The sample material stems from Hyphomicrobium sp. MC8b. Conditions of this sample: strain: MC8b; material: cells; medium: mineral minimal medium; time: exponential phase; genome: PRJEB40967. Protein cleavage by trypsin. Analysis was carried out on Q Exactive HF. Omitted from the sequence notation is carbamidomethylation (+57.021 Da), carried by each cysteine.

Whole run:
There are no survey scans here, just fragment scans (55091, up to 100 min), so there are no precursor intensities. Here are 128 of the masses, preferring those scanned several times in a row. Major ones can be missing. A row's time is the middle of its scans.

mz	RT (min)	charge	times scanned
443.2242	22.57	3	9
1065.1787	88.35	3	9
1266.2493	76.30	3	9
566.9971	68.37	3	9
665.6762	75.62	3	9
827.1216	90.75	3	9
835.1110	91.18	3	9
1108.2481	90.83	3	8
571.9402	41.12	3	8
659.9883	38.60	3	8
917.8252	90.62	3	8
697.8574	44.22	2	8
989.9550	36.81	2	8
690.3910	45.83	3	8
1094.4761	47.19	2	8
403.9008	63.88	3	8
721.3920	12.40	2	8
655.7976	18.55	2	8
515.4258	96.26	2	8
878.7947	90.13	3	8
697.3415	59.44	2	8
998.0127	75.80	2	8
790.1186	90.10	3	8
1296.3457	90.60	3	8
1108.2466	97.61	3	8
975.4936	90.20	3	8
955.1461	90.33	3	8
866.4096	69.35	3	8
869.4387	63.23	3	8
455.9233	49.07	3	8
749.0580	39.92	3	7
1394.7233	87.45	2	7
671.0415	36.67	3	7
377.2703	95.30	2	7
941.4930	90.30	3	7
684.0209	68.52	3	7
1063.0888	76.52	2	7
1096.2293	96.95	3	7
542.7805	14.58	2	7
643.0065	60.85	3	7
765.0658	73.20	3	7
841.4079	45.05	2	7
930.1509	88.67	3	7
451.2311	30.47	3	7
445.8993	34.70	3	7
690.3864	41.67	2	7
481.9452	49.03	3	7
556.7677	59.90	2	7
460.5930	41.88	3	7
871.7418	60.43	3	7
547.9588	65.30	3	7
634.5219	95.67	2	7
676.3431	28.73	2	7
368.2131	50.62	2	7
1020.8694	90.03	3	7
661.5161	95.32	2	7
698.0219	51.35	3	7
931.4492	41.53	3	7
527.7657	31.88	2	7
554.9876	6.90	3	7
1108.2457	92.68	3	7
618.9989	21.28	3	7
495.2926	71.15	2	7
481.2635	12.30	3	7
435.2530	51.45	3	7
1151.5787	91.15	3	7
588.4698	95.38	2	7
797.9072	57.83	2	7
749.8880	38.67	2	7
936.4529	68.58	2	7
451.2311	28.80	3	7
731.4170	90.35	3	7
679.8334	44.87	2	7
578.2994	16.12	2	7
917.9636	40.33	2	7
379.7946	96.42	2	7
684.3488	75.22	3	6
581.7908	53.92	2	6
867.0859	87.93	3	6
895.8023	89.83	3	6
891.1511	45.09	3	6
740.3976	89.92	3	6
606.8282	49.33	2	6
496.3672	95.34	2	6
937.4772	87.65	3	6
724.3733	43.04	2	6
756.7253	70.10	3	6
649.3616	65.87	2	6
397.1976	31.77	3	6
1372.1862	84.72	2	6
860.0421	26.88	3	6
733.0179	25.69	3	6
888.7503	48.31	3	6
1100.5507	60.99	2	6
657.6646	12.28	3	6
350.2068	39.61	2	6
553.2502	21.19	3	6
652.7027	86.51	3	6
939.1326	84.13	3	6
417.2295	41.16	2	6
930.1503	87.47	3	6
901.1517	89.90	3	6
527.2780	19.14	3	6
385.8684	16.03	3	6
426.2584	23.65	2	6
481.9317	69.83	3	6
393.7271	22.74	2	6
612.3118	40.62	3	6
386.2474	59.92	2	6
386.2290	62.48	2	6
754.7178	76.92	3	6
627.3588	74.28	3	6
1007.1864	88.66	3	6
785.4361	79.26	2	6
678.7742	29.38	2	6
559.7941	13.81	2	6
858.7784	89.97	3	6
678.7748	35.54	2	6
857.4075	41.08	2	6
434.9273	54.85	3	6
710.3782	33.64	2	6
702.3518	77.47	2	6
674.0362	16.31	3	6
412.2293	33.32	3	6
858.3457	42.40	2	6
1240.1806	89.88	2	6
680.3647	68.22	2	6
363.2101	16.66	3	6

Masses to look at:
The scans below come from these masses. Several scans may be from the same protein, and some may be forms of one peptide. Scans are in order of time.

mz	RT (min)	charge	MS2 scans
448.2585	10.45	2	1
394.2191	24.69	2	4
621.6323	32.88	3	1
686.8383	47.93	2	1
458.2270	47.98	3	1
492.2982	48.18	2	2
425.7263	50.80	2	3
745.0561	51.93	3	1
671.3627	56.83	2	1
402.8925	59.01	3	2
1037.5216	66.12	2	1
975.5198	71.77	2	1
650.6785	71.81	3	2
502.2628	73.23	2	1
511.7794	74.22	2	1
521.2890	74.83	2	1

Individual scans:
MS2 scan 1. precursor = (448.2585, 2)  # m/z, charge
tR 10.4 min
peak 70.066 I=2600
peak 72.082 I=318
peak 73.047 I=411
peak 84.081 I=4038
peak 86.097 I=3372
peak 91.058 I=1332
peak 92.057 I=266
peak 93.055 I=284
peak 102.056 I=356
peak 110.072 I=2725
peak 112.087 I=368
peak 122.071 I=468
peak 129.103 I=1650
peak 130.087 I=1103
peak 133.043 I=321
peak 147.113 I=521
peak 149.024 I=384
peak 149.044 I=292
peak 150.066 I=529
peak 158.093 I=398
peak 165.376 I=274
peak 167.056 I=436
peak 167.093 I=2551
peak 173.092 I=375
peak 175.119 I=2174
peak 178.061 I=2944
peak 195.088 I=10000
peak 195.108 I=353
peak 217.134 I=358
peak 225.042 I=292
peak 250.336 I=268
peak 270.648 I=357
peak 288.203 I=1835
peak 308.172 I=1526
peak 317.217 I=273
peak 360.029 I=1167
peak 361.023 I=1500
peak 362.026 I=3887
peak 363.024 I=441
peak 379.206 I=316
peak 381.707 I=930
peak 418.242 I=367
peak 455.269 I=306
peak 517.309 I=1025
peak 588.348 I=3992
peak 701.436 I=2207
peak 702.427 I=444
Fragment assignments:
mz,ion
175.119,y1 +R
418.242,y4 +ATA
517.309,y5 +V
588.348,y6 +A
701.436,y7 +I
195.088,b2 +GH
308.172,b3 +I
379.206,b4 +A
158.093,y1-NH3
167.093,a2
173.092,internal AT
72.082,imm(V)
86.097,imm(L/I)
110.072,imm(H)
112.087,imm(R-NH3)
What it could be:
1. GHIAVATAR | 0.99
Protein: a variant or close relative of Xaa-Pro aminopeptidase (SAMN04488557_0240, A0A1I7MU32, Hyphomicrobium facile)

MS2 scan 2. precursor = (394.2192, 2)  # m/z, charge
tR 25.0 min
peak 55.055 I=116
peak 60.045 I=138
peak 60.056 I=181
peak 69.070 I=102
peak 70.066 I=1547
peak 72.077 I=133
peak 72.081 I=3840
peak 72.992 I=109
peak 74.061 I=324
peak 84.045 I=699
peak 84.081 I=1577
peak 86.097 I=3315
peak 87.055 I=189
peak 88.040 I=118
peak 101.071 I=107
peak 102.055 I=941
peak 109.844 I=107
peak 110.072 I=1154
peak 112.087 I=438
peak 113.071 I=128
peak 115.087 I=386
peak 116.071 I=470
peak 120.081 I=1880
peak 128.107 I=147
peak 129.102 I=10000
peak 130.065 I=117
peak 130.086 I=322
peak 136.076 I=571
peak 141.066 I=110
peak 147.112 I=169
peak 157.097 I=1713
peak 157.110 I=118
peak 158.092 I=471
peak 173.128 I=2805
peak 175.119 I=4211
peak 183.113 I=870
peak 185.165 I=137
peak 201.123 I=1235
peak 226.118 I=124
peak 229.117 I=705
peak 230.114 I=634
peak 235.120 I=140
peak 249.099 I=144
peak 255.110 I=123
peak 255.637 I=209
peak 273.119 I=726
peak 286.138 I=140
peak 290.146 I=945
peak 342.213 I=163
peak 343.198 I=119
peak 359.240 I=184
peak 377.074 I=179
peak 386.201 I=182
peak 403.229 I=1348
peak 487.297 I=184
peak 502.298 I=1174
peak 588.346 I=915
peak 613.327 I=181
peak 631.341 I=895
Fragment assignments: none made
What it could be: no confident match

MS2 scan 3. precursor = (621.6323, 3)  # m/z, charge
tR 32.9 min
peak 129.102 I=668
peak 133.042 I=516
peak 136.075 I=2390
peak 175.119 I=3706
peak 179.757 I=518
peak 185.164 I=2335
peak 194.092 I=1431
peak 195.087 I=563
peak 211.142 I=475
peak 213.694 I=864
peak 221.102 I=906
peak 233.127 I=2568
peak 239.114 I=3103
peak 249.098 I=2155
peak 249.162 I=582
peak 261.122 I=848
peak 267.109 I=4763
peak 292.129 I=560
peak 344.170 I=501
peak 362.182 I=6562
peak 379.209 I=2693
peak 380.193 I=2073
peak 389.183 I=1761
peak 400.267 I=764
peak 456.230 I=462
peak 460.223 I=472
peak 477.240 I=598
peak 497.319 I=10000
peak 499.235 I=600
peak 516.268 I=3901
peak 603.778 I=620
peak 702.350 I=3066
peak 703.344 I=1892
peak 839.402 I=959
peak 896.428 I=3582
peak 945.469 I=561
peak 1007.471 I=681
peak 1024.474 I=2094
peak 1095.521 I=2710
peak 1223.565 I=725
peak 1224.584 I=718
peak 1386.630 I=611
Fragment assignments:
mz,ion
175.119,y1 +R
379.209,y3 +GF
516.268,y4 +H
702.350,y5 +W
896.428,y7 +GH
1095.521,y9 +AQ
1223.565,y10 +Q
1386.630,y11 +Y
267.109,b2 +HE
380.193,b3 +L
477.240,b4 +P
839.402,b7 +YQA
1024.474,b9 +QG
499.235,y4-NH3
603.778,y10-NH3^2
249.098,b2-H2O
362.182,b3-H2O
1007.471,b9-NH3
239.114,a2
195.087,internal GH
211.142,internal LP
233.127,internal PY-CO
261.122,internal PY
292.129,internal YQ
389.183,internal PYQ
460.223,internal PYQA
136.075,imm(Y)
What it could be:
1. HELPYQAQGHWHGFR | 0.99
Protein: FAD-dependent pyridine nucleotide-disulfide oxidoreductase (HYPDE_24413, N0B0Y4, Hyphomicrobium denitrificans)

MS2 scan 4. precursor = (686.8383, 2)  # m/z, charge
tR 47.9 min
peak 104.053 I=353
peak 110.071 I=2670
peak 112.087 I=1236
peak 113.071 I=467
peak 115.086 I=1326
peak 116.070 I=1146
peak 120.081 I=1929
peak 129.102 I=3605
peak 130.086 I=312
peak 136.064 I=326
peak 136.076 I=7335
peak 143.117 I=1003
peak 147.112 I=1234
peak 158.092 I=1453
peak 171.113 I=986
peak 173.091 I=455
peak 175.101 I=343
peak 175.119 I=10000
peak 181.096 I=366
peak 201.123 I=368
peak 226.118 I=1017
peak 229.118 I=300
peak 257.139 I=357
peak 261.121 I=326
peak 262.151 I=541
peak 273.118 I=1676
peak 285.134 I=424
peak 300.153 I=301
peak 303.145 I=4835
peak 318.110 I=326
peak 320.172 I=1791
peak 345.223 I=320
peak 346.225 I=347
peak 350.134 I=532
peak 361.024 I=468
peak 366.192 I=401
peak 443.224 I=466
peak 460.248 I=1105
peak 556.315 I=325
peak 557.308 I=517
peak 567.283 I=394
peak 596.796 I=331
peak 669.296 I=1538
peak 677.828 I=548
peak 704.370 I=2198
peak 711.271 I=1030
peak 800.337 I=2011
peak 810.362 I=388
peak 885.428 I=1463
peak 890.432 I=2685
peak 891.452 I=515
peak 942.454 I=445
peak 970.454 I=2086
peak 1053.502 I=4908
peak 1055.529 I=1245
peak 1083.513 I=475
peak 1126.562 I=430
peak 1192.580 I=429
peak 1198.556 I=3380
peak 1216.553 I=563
Fragment assignments:
mz,ion
175.119,y1 +R
460.248,y4 +GLD
704.370,y6 +MI
890.432,y8 +GE
1053.502,y9 +Y
320.172,b2 +YR
669.296,b5 +YGE
800.337,b6 +M
970.454,b8 +IG
1083.513,b9 +L
1198.556,b10 +D
158.092,y1-NH3
273.118,y2-NH3
443.224,y4-NH3
556.315,y5-NH3
1192.580,y10-NH3
596.796,y10-NH3^2
303.145,b2-NH3
1055.529,a9
677.828,precursor-H2O^2
143.117,internal IG-CO
171.113,internal IG
201.123,internal LD-CO
229.118,internal LD
318.110,internal GEM
350.134,internal YGE
104.053,imm(M)
112.087,imm(R-NH3)
136.076,imm(Y)
What it could be:
1. YRYGEMIGLDR | 0.99
Protein: FAD-dependent pyridine nucleotide-disulfide oxidoreductase (HYPDE_24413, N0B0Y4, Hyphomicrobium denitrificans)

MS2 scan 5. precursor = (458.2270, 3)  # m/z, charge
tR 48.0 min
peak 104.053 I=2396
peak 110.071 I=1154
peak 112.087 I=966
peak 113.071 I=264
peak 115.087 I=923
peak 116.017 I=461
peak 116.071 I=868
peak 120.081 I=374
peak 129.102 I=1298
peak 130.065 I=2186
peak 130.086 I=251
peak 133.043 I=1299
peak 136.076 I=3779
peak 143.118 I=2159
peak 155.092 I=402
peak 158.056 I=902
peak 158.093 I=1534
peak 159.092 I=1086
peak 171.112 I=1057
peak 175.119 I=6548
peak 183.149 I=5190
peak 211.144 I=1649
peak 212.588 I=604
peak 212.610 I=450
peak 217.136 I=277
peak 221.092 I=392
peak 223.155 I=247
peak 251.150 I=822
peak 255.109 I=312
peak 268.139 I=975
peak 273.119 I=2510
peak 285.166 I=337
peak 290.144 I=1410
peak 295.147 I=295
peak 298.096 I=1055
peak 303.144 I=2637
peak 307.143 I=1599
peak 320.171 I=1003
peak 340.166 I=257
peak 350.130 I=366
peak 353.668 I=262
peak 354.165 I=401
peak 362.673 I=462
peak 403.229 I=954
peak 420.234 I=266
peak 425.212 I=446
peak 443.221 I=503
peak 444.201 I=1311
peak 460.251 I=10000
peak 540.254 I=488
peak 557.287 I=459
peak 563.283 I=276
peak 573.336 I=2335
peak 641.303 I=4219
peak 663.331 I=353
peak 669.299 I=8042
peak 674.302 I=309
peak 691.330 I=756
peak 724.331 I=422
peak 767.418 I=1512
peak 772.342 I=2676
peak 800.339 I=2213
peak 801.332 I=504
Same neutral mass as scan 4, at another charge and at about the same time. Shared peaks include that scan's b2, b5, b6, y1 and y4.
Fragment assignments:
mz,ion
175.119,y1 +R
290.144,y2 +D
403.229,y3 +L
460.251,y4 +G
573.336,y5 +I
320.171,b2 +YR
540.254,b4 +YG
669.299,b5 +E
800.339,b6 +M
158.093,y1-NH3
273.119,y2-NH3
443.221,y4-NH3
303.144,b2-NH3
641.303,a5
772.342,a6
143.118,internal IG-CO
171.112,internal IG
221.092,internal YG
104.053,imm(M)
112.087,imm(R-NH3)
136.076,imm(Y)
What it could be:
1. YRYGEMIGLDR | 0.99
Protein: FAD-dependent pyridine nucleotide-disulfide oxidoreductase (HYPDE_24413, N0B0Y4, Hyphomicrobium denitrificans)

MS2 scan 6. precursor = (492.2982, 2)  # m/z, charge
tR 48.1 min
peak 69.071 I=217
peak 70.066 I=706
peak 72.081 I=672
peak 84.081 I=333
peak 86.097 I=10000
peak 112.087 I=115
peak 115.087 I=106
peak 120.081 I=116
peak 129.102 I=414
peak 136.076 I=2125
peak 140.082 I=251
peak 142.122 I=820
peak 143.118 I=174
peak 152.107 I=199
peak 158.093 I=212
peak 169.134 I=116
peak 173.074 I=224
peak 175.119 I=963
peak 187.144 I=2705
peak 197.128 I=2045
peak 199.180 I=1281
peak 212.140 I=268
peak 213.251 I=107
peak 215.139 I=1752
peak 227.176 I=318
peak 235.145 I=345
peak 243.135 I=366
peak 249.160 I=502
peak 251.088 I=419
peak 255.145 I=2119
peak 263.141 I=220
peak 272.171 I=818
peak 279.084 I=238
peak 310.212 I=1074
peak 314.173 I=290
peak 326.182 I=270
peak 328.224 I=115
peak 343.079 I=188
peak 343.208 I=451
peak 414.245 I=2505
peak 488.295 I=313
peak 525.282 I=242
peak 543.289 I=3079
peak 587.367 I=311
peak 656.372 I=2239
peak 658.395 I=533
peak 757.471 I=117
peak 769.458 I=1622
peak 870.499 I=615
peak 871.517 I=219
Fragment assignments:
mz,ion
175.119,y1 +R
272.171,y2 +P
343.208,y3 +A
414.245,y4 +A
543.289,y5 +E
656.372,y6 +I
769.458,y7 +L
870.499,y8 +T
215.139,b2 +IT
328.224,b3 +L
158.093,y1-NH3
255.145,y2-NH3
326.182,y3-NH3
525.282,y5-H2O
263.141,y5-H2O^2
197.128,b2-H2O
310.212,b3-H2O
187.144,a2
199.180,internal LI-CO
227.176,internal LI
243.135,internal IE
314.173,internal IEA
70.066,imm(P)
86.097,imm(L/I)
112.087,imm(R-NH3)
What it could be:
1. ITLIEAAPR | 0.99
Protein: FAD-dependent pyridine nucleotide-disulfide oxidoreductase (HYPDE_24413, N0B0Y4, Hyphomicrobium denitrificans)

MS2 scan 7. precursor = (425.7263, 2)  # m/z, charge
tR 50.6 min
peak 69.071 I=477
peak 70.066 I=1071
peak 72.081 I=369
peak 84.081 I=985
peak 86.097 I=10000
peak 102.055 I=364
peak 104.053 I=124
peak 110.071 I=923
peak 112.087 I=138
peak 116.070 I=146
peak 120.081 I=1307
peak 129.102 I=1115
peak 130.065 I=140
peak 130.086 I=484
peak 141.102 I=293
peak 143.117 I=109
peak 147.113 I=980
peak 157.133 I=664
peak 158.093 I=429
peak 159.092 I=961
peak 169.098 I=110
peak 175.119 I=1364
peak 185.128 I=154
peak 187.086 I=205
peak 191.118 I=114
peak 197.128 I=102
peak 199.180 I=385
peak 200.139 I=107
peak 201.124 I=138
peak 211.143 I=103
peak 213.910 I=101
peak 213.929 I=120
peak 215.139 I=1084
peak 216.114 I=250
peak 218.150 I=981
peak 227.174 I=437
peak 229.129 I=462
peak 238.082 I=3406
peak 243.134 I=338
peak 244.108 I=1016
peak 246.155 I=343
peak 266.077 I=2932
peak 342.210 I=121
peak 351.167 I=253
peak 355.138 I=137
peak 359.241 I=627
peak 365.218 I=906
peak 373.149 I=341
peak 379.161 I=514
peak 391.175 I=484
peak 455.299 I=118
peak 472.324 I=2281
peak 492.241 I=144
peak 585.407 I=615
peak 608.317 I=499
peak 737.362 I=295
Fragment assignments:
mz,ion
147.113,y1 +K
218.150,y2 +A
365.218,y3 +F
608.317,y5 +GW
737.362,y6 +E
243.134,b2 +IE
129.102,y1-H2O
130.086,y1-NH3
200.139,y2-H2O
201.124,y2-NH3
215.139,a2
216.114,internal GW-CO
244.108,internal GW
355.138,internal EGW-H2O
373.149,internal EGW
391.175,internal GWF
84.081,imm(K-NH3)
86.097,imm(L/I)
102.055,imm(E)
120.081,imm(F)
159.092,imm(W)
What it could be:
1. IEGWFAK | 0.95
Protein: FAD-dependent pyridine nucleotide-disulfide oxidoreductase (HYPDE_24413, N0B0Y4, Hyphomicrobium denitrificans)

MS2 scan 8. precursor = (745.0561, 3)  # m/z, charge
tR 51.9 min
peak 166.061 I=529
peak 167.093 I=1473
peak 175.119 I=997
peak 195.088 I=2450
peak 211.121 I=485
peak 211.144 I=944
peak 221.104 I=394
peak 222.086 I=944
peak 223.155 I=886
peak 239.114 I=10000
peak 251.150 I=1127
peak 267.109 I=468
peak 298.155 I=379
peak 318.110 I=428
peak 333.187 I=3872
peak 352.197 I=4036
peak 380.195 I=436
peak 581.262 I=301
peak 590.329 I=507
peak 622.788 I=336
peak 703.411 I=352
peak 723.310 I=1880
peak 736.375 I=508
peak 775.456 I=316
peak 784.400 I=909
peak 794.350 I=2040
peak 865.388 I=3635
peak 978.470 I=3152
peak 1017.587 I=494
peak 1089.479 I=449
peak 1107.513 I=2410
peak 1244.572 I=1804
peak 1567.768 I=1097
Fragment assignments:
mz,ion
175.119,y1 +R
333.187,y3 +TG
723.310,y7
794.350,y8 +A
865.388,y9 +A
978.470,y10 +I
1107.513,y11 +E
1244.572,y12 +H
622.788,y12^2
784.400,y15^2 +PLL
239.114,b2 +TH
352.197,b3 +I
221.104,b2-H2O
211.121,a2
211.144,internal PL
223.155,internal HI-CO
251.150,internal HI
267.109,internal HE
380.195,internal LHE
590.329,internal PLLHE
703.411,internal PLLHEI
What it could be:
1. THIWKPLLHEIAAGSMDTGR | 0.99
Protein: FAD-dependent pyridine nucleotide-disulfide oxidoreductase (HYPDE_24413, N0B0Y4, Hyphomicrobium denitrificans)

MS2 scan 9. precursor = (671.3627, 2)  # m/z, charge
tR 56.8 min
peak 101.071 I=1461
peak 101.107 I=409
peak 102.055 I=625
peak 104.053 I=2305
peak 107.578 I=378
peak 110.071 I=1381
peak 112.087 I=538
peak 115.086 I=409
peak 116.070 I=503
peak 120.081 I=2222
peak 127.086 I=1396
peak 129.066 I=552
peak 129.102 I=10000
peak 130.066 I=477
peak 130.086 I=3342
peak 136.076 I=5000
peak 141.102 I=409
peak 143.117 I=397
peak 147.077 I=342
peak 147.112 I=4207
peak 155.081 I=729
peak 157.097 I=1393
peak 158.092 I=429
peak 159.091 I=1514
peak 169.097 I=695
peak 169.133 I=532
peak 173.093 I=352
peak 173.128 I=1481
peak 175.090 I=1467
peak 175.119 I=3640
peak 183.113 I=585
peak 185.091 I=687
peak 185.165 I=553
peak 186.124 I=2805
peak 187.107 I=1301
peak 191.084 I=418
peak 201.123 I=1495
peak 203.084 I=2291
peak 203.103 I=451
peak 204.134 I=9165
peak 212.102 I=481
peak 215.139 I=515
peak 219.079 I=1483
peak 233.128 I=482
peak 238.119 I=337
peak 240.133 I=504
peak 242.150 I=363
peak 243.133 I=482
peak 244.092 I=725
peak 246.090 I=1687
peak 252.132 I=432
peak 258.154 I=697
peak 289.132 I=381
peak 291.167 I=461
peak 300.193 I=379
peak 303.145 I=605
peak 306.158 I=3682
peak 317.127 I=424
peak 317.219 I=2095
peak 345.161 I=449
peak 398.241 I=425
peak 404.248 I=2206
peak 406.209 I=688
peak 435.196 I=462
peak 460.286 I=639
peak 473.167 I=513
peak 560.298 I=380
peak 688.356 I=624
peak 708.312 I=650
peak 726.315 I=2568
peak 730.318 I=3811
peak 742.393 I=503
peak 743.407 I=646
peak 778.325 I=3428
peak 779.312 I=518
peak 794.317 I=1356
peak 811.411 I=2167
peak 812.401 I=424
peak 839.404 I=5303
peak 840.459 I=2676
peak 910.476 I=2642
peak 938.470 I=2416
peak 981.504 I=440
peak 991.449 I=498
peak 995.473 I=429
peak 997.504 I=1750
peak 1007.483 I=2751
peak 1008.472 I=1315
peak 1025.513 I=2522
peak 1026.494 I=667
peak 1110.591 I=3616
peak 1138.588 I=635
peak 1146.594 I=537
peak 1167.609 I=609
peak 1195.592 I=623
Fragment assignments:
mz,ion
147.112,y1 +K
204.134,y2 +G
317.219,y3 +L
404.248,y4 +S
435.196,b3 +YRD
726.315,b6 +FGS
839.404,b7 +L
938.470,b8 +V
1025.513,b9 +S
1138.588,b10 +L
1195.592,b11 +G
129.102,y1-H2O
130.086,y1-NH3
186.124,y2-H2O
187.107,y2-NH3
300.193,y3-NH3
303.145,b2-NH3
708.312,b6-H2O
1007.483,b9-H2O
1008.472,b9-NH3
811.411,a7
910.476,a8
997.504,a9
1110.591,a10
1167.609,a11
101.107,imm(K)
112.087,imm(R-NH3)
120.081,imm(F)
136.076,imm(Y)
What it could be:
1. YRDFGSLVSLGK | 0.99
Protein: FAD-dependent pyridine nucleotide-disulfide oxidoreductase (HYPDE_24413, N0B0Y4, Hyphomicrobium denitrificans)

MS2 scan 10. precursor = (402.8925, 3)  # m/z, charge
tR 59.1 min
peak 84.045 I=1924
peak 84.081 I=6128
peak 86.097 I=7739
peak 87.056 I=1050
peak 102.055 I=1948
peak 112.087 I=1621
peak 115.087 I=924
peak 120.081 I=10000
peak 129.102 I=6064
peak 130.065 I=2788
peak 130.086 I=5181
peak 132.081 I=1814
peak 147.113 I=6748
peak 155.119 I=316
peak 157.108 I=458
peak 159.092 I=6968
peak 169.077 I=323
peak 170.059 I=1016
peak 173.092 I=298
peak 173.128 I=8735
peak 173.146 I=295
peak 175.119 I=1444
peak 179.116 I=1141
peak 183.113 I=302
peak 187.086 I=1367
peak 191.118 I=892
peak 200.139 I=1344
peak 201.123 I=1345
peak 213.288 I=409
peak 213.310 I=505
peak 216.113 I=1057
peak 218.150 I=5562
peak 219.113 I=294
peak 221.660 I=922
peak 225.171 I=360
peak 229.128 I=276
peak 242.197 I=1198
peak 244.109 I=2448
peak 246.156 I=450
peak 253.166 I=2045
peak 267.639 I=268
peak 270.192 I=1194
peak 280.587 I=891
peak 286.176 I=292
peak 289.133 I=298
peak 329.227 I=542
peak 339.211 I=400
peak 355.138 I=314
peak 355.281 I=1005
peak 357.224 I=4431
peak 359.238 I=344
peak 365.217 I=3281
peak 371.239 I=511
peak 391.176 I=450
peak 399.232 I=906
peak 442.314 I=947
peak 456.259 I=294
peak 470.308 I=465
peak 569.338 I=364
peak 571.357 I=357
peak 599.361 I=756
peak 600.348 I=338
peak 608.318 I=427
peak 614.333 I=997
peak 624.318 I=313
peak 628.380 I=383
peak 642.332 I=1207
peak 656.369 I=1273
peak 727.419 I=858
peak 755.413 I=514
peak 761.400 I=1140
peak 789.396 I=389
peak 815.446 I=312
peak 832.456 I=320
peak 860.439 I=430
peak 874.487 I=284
Relative to scan 7, this peptide measures about 356.22 Da heavier. The peaks in common include that scan's y1, y2, y3 and y5.
Fragment assignments:
mz,ion
147.113,y1 +K
218.150,y2 +A
365.217,y3 +F
183.113,y3^2
608.318,y5 +GW
201.123,b2 +SL
357.224,b3 +R
179.116,b3^2
470.308,b4 +I
656.369,b6 +EG
129.102,y1-H2O
130.086,y1-NH3
200.139,y2-H2O
267.639,y4-NH3^2
339.211,b3-H2O
173.128,a2
329.227,a3
442.314,a4
628.380,a6
191.118,internal FA-CO
216.113,internal GW-CO
219.113,internal FA
242.197,internal LR-CO
244.109,internal GW
270.192,internal LR
391.176,internal GWF
399.232,internal RIE
84.045,imm(E-H2O)
84.081,imm(K-NH3)
86.097,imm(L/I)
102.055,imm(E)
112.087,imm(R-NH3)
120.081,imm(F)
159.092,imm(W)
What it could be:
1. SLRIEGWFAK | 0.99
Protein: FAD-dependent pyridine nucleotide-disulfide oxidoreductase (HYPDE_24413, N0B0Y4, Hyphomicrobium denitrificans)

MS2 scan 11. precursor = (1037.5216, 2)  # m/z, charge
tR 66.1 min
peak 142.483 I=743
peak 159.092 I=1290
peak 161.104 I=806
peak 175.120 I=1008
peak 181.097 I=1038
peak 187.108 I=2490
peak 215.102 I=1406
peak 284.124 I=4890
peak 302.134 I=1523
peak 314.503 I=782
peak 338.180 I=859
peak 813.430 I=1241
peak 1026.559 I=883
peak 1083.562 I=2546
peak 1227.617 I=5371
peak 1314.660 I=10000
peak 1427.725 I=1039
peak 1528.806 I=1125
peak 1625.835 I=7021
Fragment assignments:
mz,ion
175.120,y1 +R
338.180,y2 +Y
1026.559,y9
1083.562,y10 +G
1227.617,y12 +GS
1314.660,y13 +S
1427.725,y14 +I
1528.806,y15 +T
1625.835,y16 +P
813.430,y16^2
215.102,b2 +DV
302.134,b3 +S
284.124,b3-H2O
187.108,a2
What it could be:
1. DVSFPTISGSGPNGAIVHYR | 0.99
Protein: Xaa-Pro aminopeptidase (SAMN04488557_0240, A0A1I7MU32, Hyphomicrobium facile)

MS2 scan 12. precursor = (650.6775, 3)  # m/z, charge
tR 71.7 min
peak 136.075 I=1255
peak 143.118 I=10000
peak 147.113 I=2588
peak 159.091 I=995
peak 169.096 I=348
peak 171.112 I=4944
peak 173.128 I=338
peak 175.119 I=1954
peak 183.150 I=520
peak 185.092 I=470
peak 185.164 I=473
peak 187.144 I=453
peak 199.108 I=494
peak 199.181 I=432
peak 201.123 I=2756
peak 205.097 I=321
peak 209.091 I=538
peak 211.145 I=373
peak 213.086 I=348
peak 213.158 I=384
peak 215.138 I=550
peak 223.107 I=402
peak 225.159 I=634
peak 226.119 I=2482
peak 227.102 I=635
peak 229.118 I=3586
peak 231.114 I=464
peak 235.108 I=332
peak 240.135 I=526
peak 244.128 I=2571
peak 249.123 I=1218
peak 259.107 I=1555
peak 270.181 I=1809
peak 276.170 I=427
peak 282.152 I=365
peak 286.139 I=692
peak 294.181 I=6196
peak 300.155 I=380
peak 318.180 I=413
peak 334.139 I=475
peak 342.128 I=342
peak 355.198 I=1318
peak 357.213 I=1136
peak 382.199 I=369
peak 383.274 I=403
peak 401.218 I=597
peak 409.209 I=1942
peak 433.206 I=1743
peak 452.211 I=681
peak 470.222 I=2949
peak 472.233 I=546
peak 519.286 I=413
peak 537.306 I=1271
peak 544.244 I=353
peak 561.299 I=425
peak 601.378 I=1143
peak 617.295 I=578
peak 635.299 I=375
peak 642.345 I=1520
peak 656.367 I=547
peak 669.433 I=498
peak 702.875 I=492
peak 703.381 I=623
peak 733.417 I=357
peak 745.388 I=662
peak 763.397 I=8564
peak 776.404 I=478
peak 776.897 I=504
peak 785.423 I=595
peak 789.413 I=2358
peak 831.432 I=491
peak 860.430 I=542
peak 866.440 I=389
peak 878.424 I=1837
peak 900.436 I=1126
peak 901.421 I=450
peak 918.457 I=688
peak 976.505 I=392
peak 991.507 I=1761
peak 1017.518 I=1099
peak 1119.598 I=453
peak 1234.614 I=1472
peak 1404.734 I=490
Fragment assignments:
mz,ion
147.113,y1 +K
294.181,y2 +F
409.209,y3 +D
537.306,y4 +K
763.397,y6 +PE
382.199,y6^2
878.424,y7 +D
991.507,y8 +I
1119.598,y9 +K
1404.734,y12 +GLD
702.875,y12^2
776.404,y13^2 +F
171.112,b2 +GL
270.181,b3 +V
276.170,y2-H2O
745.388,y6-H2O
143.118,a2
185.092,internal DP-CO
185.164,internal LV-CO
199.108,internal PE-CO
201.123,internal VE-CO
205.097,internal FG
209.091,internal PE-H2O
213.086,internal DP
213.158,internal LV
227.102,internal PE
229.118,internal VE
244.128,internal DK
286.139,internal GLD
318.180,internal FGL
334.139,internal EFG
342.128,internal DPE
355.198,internal PEK
357.213,internal LDK
433.206,internal VEFG
470.222,internal DPEK
617.295,internal PEKDF
703.381,y12^2+i
What it could be:
1. GLVEFGLDKIDPEKDFK | 0.99
Protein: FAD-dependent pyridine nucleotide-disulfide oxidoreductase (HYPDE_24413, N0B0Y4, Hyphomicrobium denitrificans)

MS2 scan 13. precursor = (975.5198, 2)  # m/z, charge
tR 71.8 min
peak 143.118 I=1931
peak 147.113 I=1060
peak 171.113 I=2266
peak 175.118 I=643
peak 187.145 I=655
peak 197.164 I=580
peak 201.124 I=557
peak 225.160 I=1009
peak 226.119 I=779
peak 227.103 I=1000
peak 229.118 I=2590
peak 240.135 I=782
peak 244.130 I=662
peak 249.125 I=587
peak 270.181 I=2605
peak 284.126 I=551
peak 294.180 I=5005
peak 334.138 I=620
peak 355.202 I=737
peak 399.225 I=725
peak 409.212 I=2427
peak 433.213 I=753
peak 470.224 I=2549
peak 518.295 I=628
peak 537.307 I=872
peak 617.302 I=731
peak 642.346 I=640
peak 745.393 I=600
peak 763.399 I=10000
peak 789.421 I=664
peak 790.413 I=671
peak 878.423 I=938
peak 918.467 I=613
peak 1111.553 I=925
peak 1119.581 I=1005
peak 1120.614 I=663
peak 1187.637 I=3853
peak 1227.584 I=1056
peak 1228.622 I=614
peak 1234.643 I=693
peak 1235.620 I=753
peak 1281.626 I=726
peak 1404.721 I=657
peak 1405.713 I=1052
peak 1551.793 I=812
Same neutral mass as scan 12, at another charge and at about the same time. The peaks in common include that scan's b3, y1, y2, y3, y4, y6, y7 and y12.
Fragment assignments:
mz,ion
147.113,y1 +K
294.180,y2 +F
409.212,y3 +D
537.307,y4 +K
763.399,y6 +PE
878.423,y7 +D
1234.643,y10 +DKI
1404.721,y12 +GL
1551.793,y13 +F
171.113,b2 +GL
270.181,b3 +V
399.225,b4 +E
1187.637,b11
745.393,y6-H2O
143.118,a2
201.124,internal VE-CO
227.103,internal PE
229.118,internal VE
244.130,internal DK
334.138,internal EFG
470.224,internal DPEK
1405.713,y12+i
What it could be:
1. GLVEFGLDKIDPEKDFK | 0.99
Protein: FAD-dependent pyridine nucleotide-disulfide oxidoreductase (HYPDE_24413, N0B0Y4, Hyphomicrobium denitrificans)

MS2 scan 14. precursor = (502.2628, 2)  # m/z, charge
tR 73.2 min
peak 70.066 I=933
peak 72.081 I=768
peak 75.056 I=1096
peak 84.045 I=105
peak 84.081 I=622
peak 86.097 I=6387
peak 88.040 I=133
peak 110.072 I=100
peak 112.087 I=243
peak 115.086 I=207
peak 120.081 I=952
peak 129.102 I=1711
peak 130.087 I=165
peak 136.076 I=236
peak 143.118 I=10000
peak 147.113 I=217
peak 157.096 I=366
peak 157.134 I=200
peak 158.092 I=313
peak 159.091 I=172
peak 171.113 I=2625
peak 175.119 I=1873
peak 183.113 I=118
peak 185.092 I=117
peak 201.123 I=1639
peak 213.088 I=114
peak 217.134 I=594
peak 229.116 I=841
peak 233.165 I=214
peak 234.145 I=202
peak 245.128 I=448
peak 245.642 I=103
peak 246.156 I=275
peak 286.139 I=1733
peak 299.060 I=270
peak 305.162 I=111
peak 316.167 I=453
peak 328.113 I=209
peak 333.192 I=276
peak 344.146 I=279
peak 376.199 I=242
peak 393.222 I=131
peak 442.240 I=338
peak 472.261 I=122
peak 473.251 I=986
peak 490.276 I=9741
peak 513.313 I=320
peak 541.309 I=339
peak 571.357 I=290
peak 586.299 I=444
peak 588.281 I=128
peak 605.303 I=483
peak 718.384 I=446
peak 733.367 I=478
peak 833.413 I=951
Fragment assignments:
mz,ion
175.119,y1 +R
246.156,y2 +A
393.222,y3 +F
490.276,y4 +P
245.642,y4^2
605.303,y5 +D
718.384,y6 +L
833.413,y7 +D
171.113,b2 +GI
286.139,b3 +D
158.092,y1-NH3
376.199,y3-NH3
473.251,y4-NH3
588.281,y5-NH3
143.118,a2
185.092,internal DP-CO
201.123,internal ID-CO
213.088,internal DP
217.134,internal PF-CO
229.116,internal ID
245.128,internal PF
316.167,internal PFA
344.146,internal DLD
70.066,imm(P)
86.097,imm(L/I)
88.040,imm(D)
112.087,imm(R-NH3)
120.081,imm(F)
What it could be:
1. GIDLDPFAR | 0.99
Protein: Xaa-Pro aminopeptidase (SAMN04488557_0240, A0A1I7MU32, Hyphomicrobium facile)

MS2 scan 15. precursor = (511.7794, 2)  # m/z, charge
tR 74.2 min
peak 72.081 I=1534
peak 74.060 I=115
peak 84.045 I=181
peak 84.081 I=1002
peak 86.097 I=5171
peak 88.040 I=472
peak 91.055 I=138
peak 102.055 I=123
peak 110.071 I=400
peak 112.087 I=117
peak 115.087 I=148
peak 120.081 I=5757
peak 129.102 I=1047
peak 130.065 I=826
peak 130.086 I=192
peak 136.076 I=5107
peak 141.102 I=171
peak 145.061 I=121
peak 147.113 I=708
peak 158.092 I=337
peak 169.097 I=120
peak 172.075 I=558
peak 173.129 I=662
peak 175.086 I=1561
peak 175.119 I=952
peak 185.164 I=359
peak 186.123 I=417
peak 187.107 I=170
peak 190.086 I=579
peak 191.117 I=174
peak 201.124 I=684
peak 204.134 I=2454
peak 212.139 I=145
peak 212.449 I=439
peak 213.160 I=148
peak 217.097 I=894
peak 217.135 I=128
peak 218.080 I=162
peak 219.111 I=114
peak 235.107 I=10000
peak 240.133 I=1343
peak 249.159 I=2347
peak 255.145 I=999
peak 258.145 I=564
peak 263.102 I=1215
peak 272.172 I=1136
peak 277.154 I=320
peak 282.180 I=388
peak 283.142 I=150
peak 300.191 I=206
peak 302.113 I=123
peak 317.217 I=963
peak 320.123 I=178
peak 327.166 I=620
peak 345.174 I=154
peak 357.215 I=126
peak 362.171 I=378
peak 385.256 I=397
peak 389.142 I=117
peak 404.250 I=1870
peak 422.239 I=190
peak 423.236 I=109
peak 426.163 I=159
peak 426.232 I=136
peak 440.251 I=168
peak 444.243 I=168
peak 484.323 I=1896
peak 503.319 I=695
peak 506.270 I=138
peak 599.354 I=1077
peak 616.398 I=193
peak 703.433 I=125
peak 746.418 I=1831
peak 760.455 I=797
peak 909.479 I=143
Relative to scan 9, the neutral mass is about 319.17 Da lighter. Recurring here: scan 9's y1, y2, y3 and y4.
Fragment assignments:
mz,ion
147.113,y1 +K
204.134,y2 +G
317.217,y3 +L
404.250,y4 +S
503.319,y5 +V
616.398,y6 +L
703.433,y7 +S
760.455,y8 +G
263.102,b2 +DF
320.123,b3 +G
129.102,y1-H2O
130.086,y1-NH3
186.123,y2-H2O
187.107,y2-NH3
300.191,y3-NH3
302.113,b3-H2O
389.142,b4-H2O
88.040,a1
235.107,a2
145.061,internal GS
173.129,internal SL-CO
185.164,internal LV-CO
201.124,internal SL
213.160,internal LV
240.133,internal GSL-H2O
258.145,internal GSL
357.215,internal GSLV
72.081,imm(V)
84.081,imm(K-NH3)
86.097,imm(L/I)
120.081,imm(F)
What it could be:
1. DFGSLVSLGK | 0.99
Protein: FAD-dependent pyridine nucleotide-disulfide oxidoreductase (HYPDE_24413, N0B0Y4, Hyphomicrobium denitrificans)
Likely interfering peptide: LYFDVIPR/2 at m/z 511.79, with y1 175.119, y2 272.172, b2 277.154, y3 385.256, y4 484.323, y5 599.354, y6 746.418, y7 909.479

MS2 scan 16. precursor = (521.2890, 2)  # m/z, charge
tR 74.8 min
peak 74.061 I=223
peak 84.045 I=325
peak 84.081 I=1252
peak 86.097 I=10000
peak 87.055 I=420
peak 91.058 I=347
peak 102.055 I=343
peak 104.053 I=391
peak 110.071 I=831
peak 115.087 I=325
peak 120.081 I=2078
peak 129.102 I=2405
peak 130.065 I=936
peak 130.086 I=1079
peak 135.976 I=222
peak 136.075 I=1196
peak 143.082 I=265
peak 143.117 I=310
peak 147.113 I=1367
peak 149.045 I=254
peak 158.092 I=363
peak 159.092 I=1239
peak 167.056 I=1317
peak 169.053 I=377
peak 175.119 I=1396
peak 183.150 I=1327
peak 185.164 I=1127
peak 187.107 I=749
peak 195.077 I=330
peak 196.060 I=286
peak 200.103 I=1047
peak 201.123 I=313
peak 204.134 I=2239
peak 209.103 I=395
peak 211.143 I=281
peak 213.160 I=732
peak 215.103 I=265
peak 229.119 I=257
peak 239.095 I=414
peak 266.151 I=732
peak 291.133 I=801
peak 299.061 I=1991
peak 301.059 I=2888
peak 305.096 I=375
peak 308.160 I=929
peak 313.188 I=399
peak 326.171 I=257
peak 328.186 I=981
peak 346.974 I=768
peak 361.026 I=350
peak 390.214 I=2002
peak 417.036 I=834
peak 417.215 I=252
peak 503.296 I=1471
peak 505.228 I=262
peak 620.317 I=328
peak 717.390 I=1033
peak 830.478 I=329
Fragment assignments:
mz,ion
147.113,y1 +K
204.134,y2 +G
390.214,y3 +W
503.296,y4 +I
717.390,y6 +DV
830.478,y7 +I
129.102,y1-H2O
130.086,y1-NH3
187.107,y2-NH3
195.077,b2-NH3
308.160,b3-NH3
87.055,a1
183.150,internal PI-CO
185.164,internal VI-CO
201.123,internal ID-CO
211.143,internal PI
213.160,internal VI
215.103,internal DV
229.119,internal ID
326.171,internal PID
328.186,internal IDV
84.081,imm(K-NH3)
86.097,imm(L/I)
159.092,imm(W)
What it could be:
1. NPIDVIWGK | 0.90
Protein: Xaa-Pro aminopeptidase (SAMN04488557_0240, A0A1I7MU32, Hyphomicrobium facile)

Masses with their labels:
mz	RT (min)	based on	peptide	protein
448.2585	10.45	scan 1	GHIAVATAR	a variant or close relative of Xaa-Pro aminopeptidase (A0A1I7MU32)
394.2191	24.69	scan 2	unknown	-
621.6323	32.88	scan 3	HELPYQAQGHWHGFR	FAD-dependent pyridine nucleotide-disulfide oxidoreductase (N0B0Y4)
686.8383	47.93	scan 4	YRYGEMIGLDR	FAD-dependent pyridine nucleotide-disulfide oxidoreductase (N0B0Y4)
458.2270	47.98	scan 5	YRYGEMIGLDR	FAD-dependent pyridine nucleotide-disulfide oxidoreductase (N0B0Y4)
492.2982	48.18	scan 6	ITLIEAAPR	FAD-dependent pyridine nucleotide-disulfide oxidoreductase (N0B0Y4)
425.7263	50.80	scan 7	IEGWFAK	FAD-dependent pyridine nucleotide-disulfide oxidoreductase (N0B0Y4)
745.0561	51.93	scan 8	THIWKPLLHEIAAGSMDTGR	FAD-dependent pyridine nucleotide-disulfide oxidoreductase (N0B0Y4)
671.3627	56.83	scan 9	YRDFGSLVSLGK	FAD-dependent pyridine nucleotide-disulfide oxidoreductase (N0B0Y4)
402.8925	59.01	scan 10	SLRIEGWFAK	FAD-dependent pyridine nucleotide-disulfide oxidoreductase (N0B0Y4)
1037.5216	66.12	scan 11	DVSFPTISGSGPNGAIVHYR	Xaa-Pro aminopeptidase (A0A1I7MU32)
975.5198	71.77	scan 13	GLVEFGLDKIDPEKDFK	FAD-dependent pyridine nucleotide-disulfide oxidoreductase (N0B0Y4)
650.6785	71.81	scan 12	GLVEFGLDKIDPEKDFK	FAD-dependent pyridine nucleotide-disulfide oxidoreductase (N0B0Y4)
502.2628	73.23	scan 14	GIDLDPFAR	Xaa-Pro aminopeptidase (A0A1I7MU32)
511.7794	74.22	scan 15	DFGSLVSLGK	FAD-dependent pyridine nucleotide-disulfide oxidoreductase (N0B0Y4)
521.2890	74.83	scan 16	NPIDVIWGK	Xaa-Pro aminopeptidase (A0A1I7MU32)

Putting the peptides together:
- Scans 1, 11, 14 and 16: 4 peptides of Xaa-Pro aminopeptidase (SAMN04488557_0240, A0A1I7MU32, Hyphomicrobium facile) or of its close relatives.
- Scans 3, 4, 5, 6, 7, 8, 9, 10, 12, 13 and 15: 9 peptides of FAD-dependent pyridine nucleotide-disulfide oxidoreductase (HYPDE_24413, N0B0Y4, Hyphomicrobium denitrificans). These scans cover residues 55-100, 208-233, 375-386 and 401-410 of its 450 residues.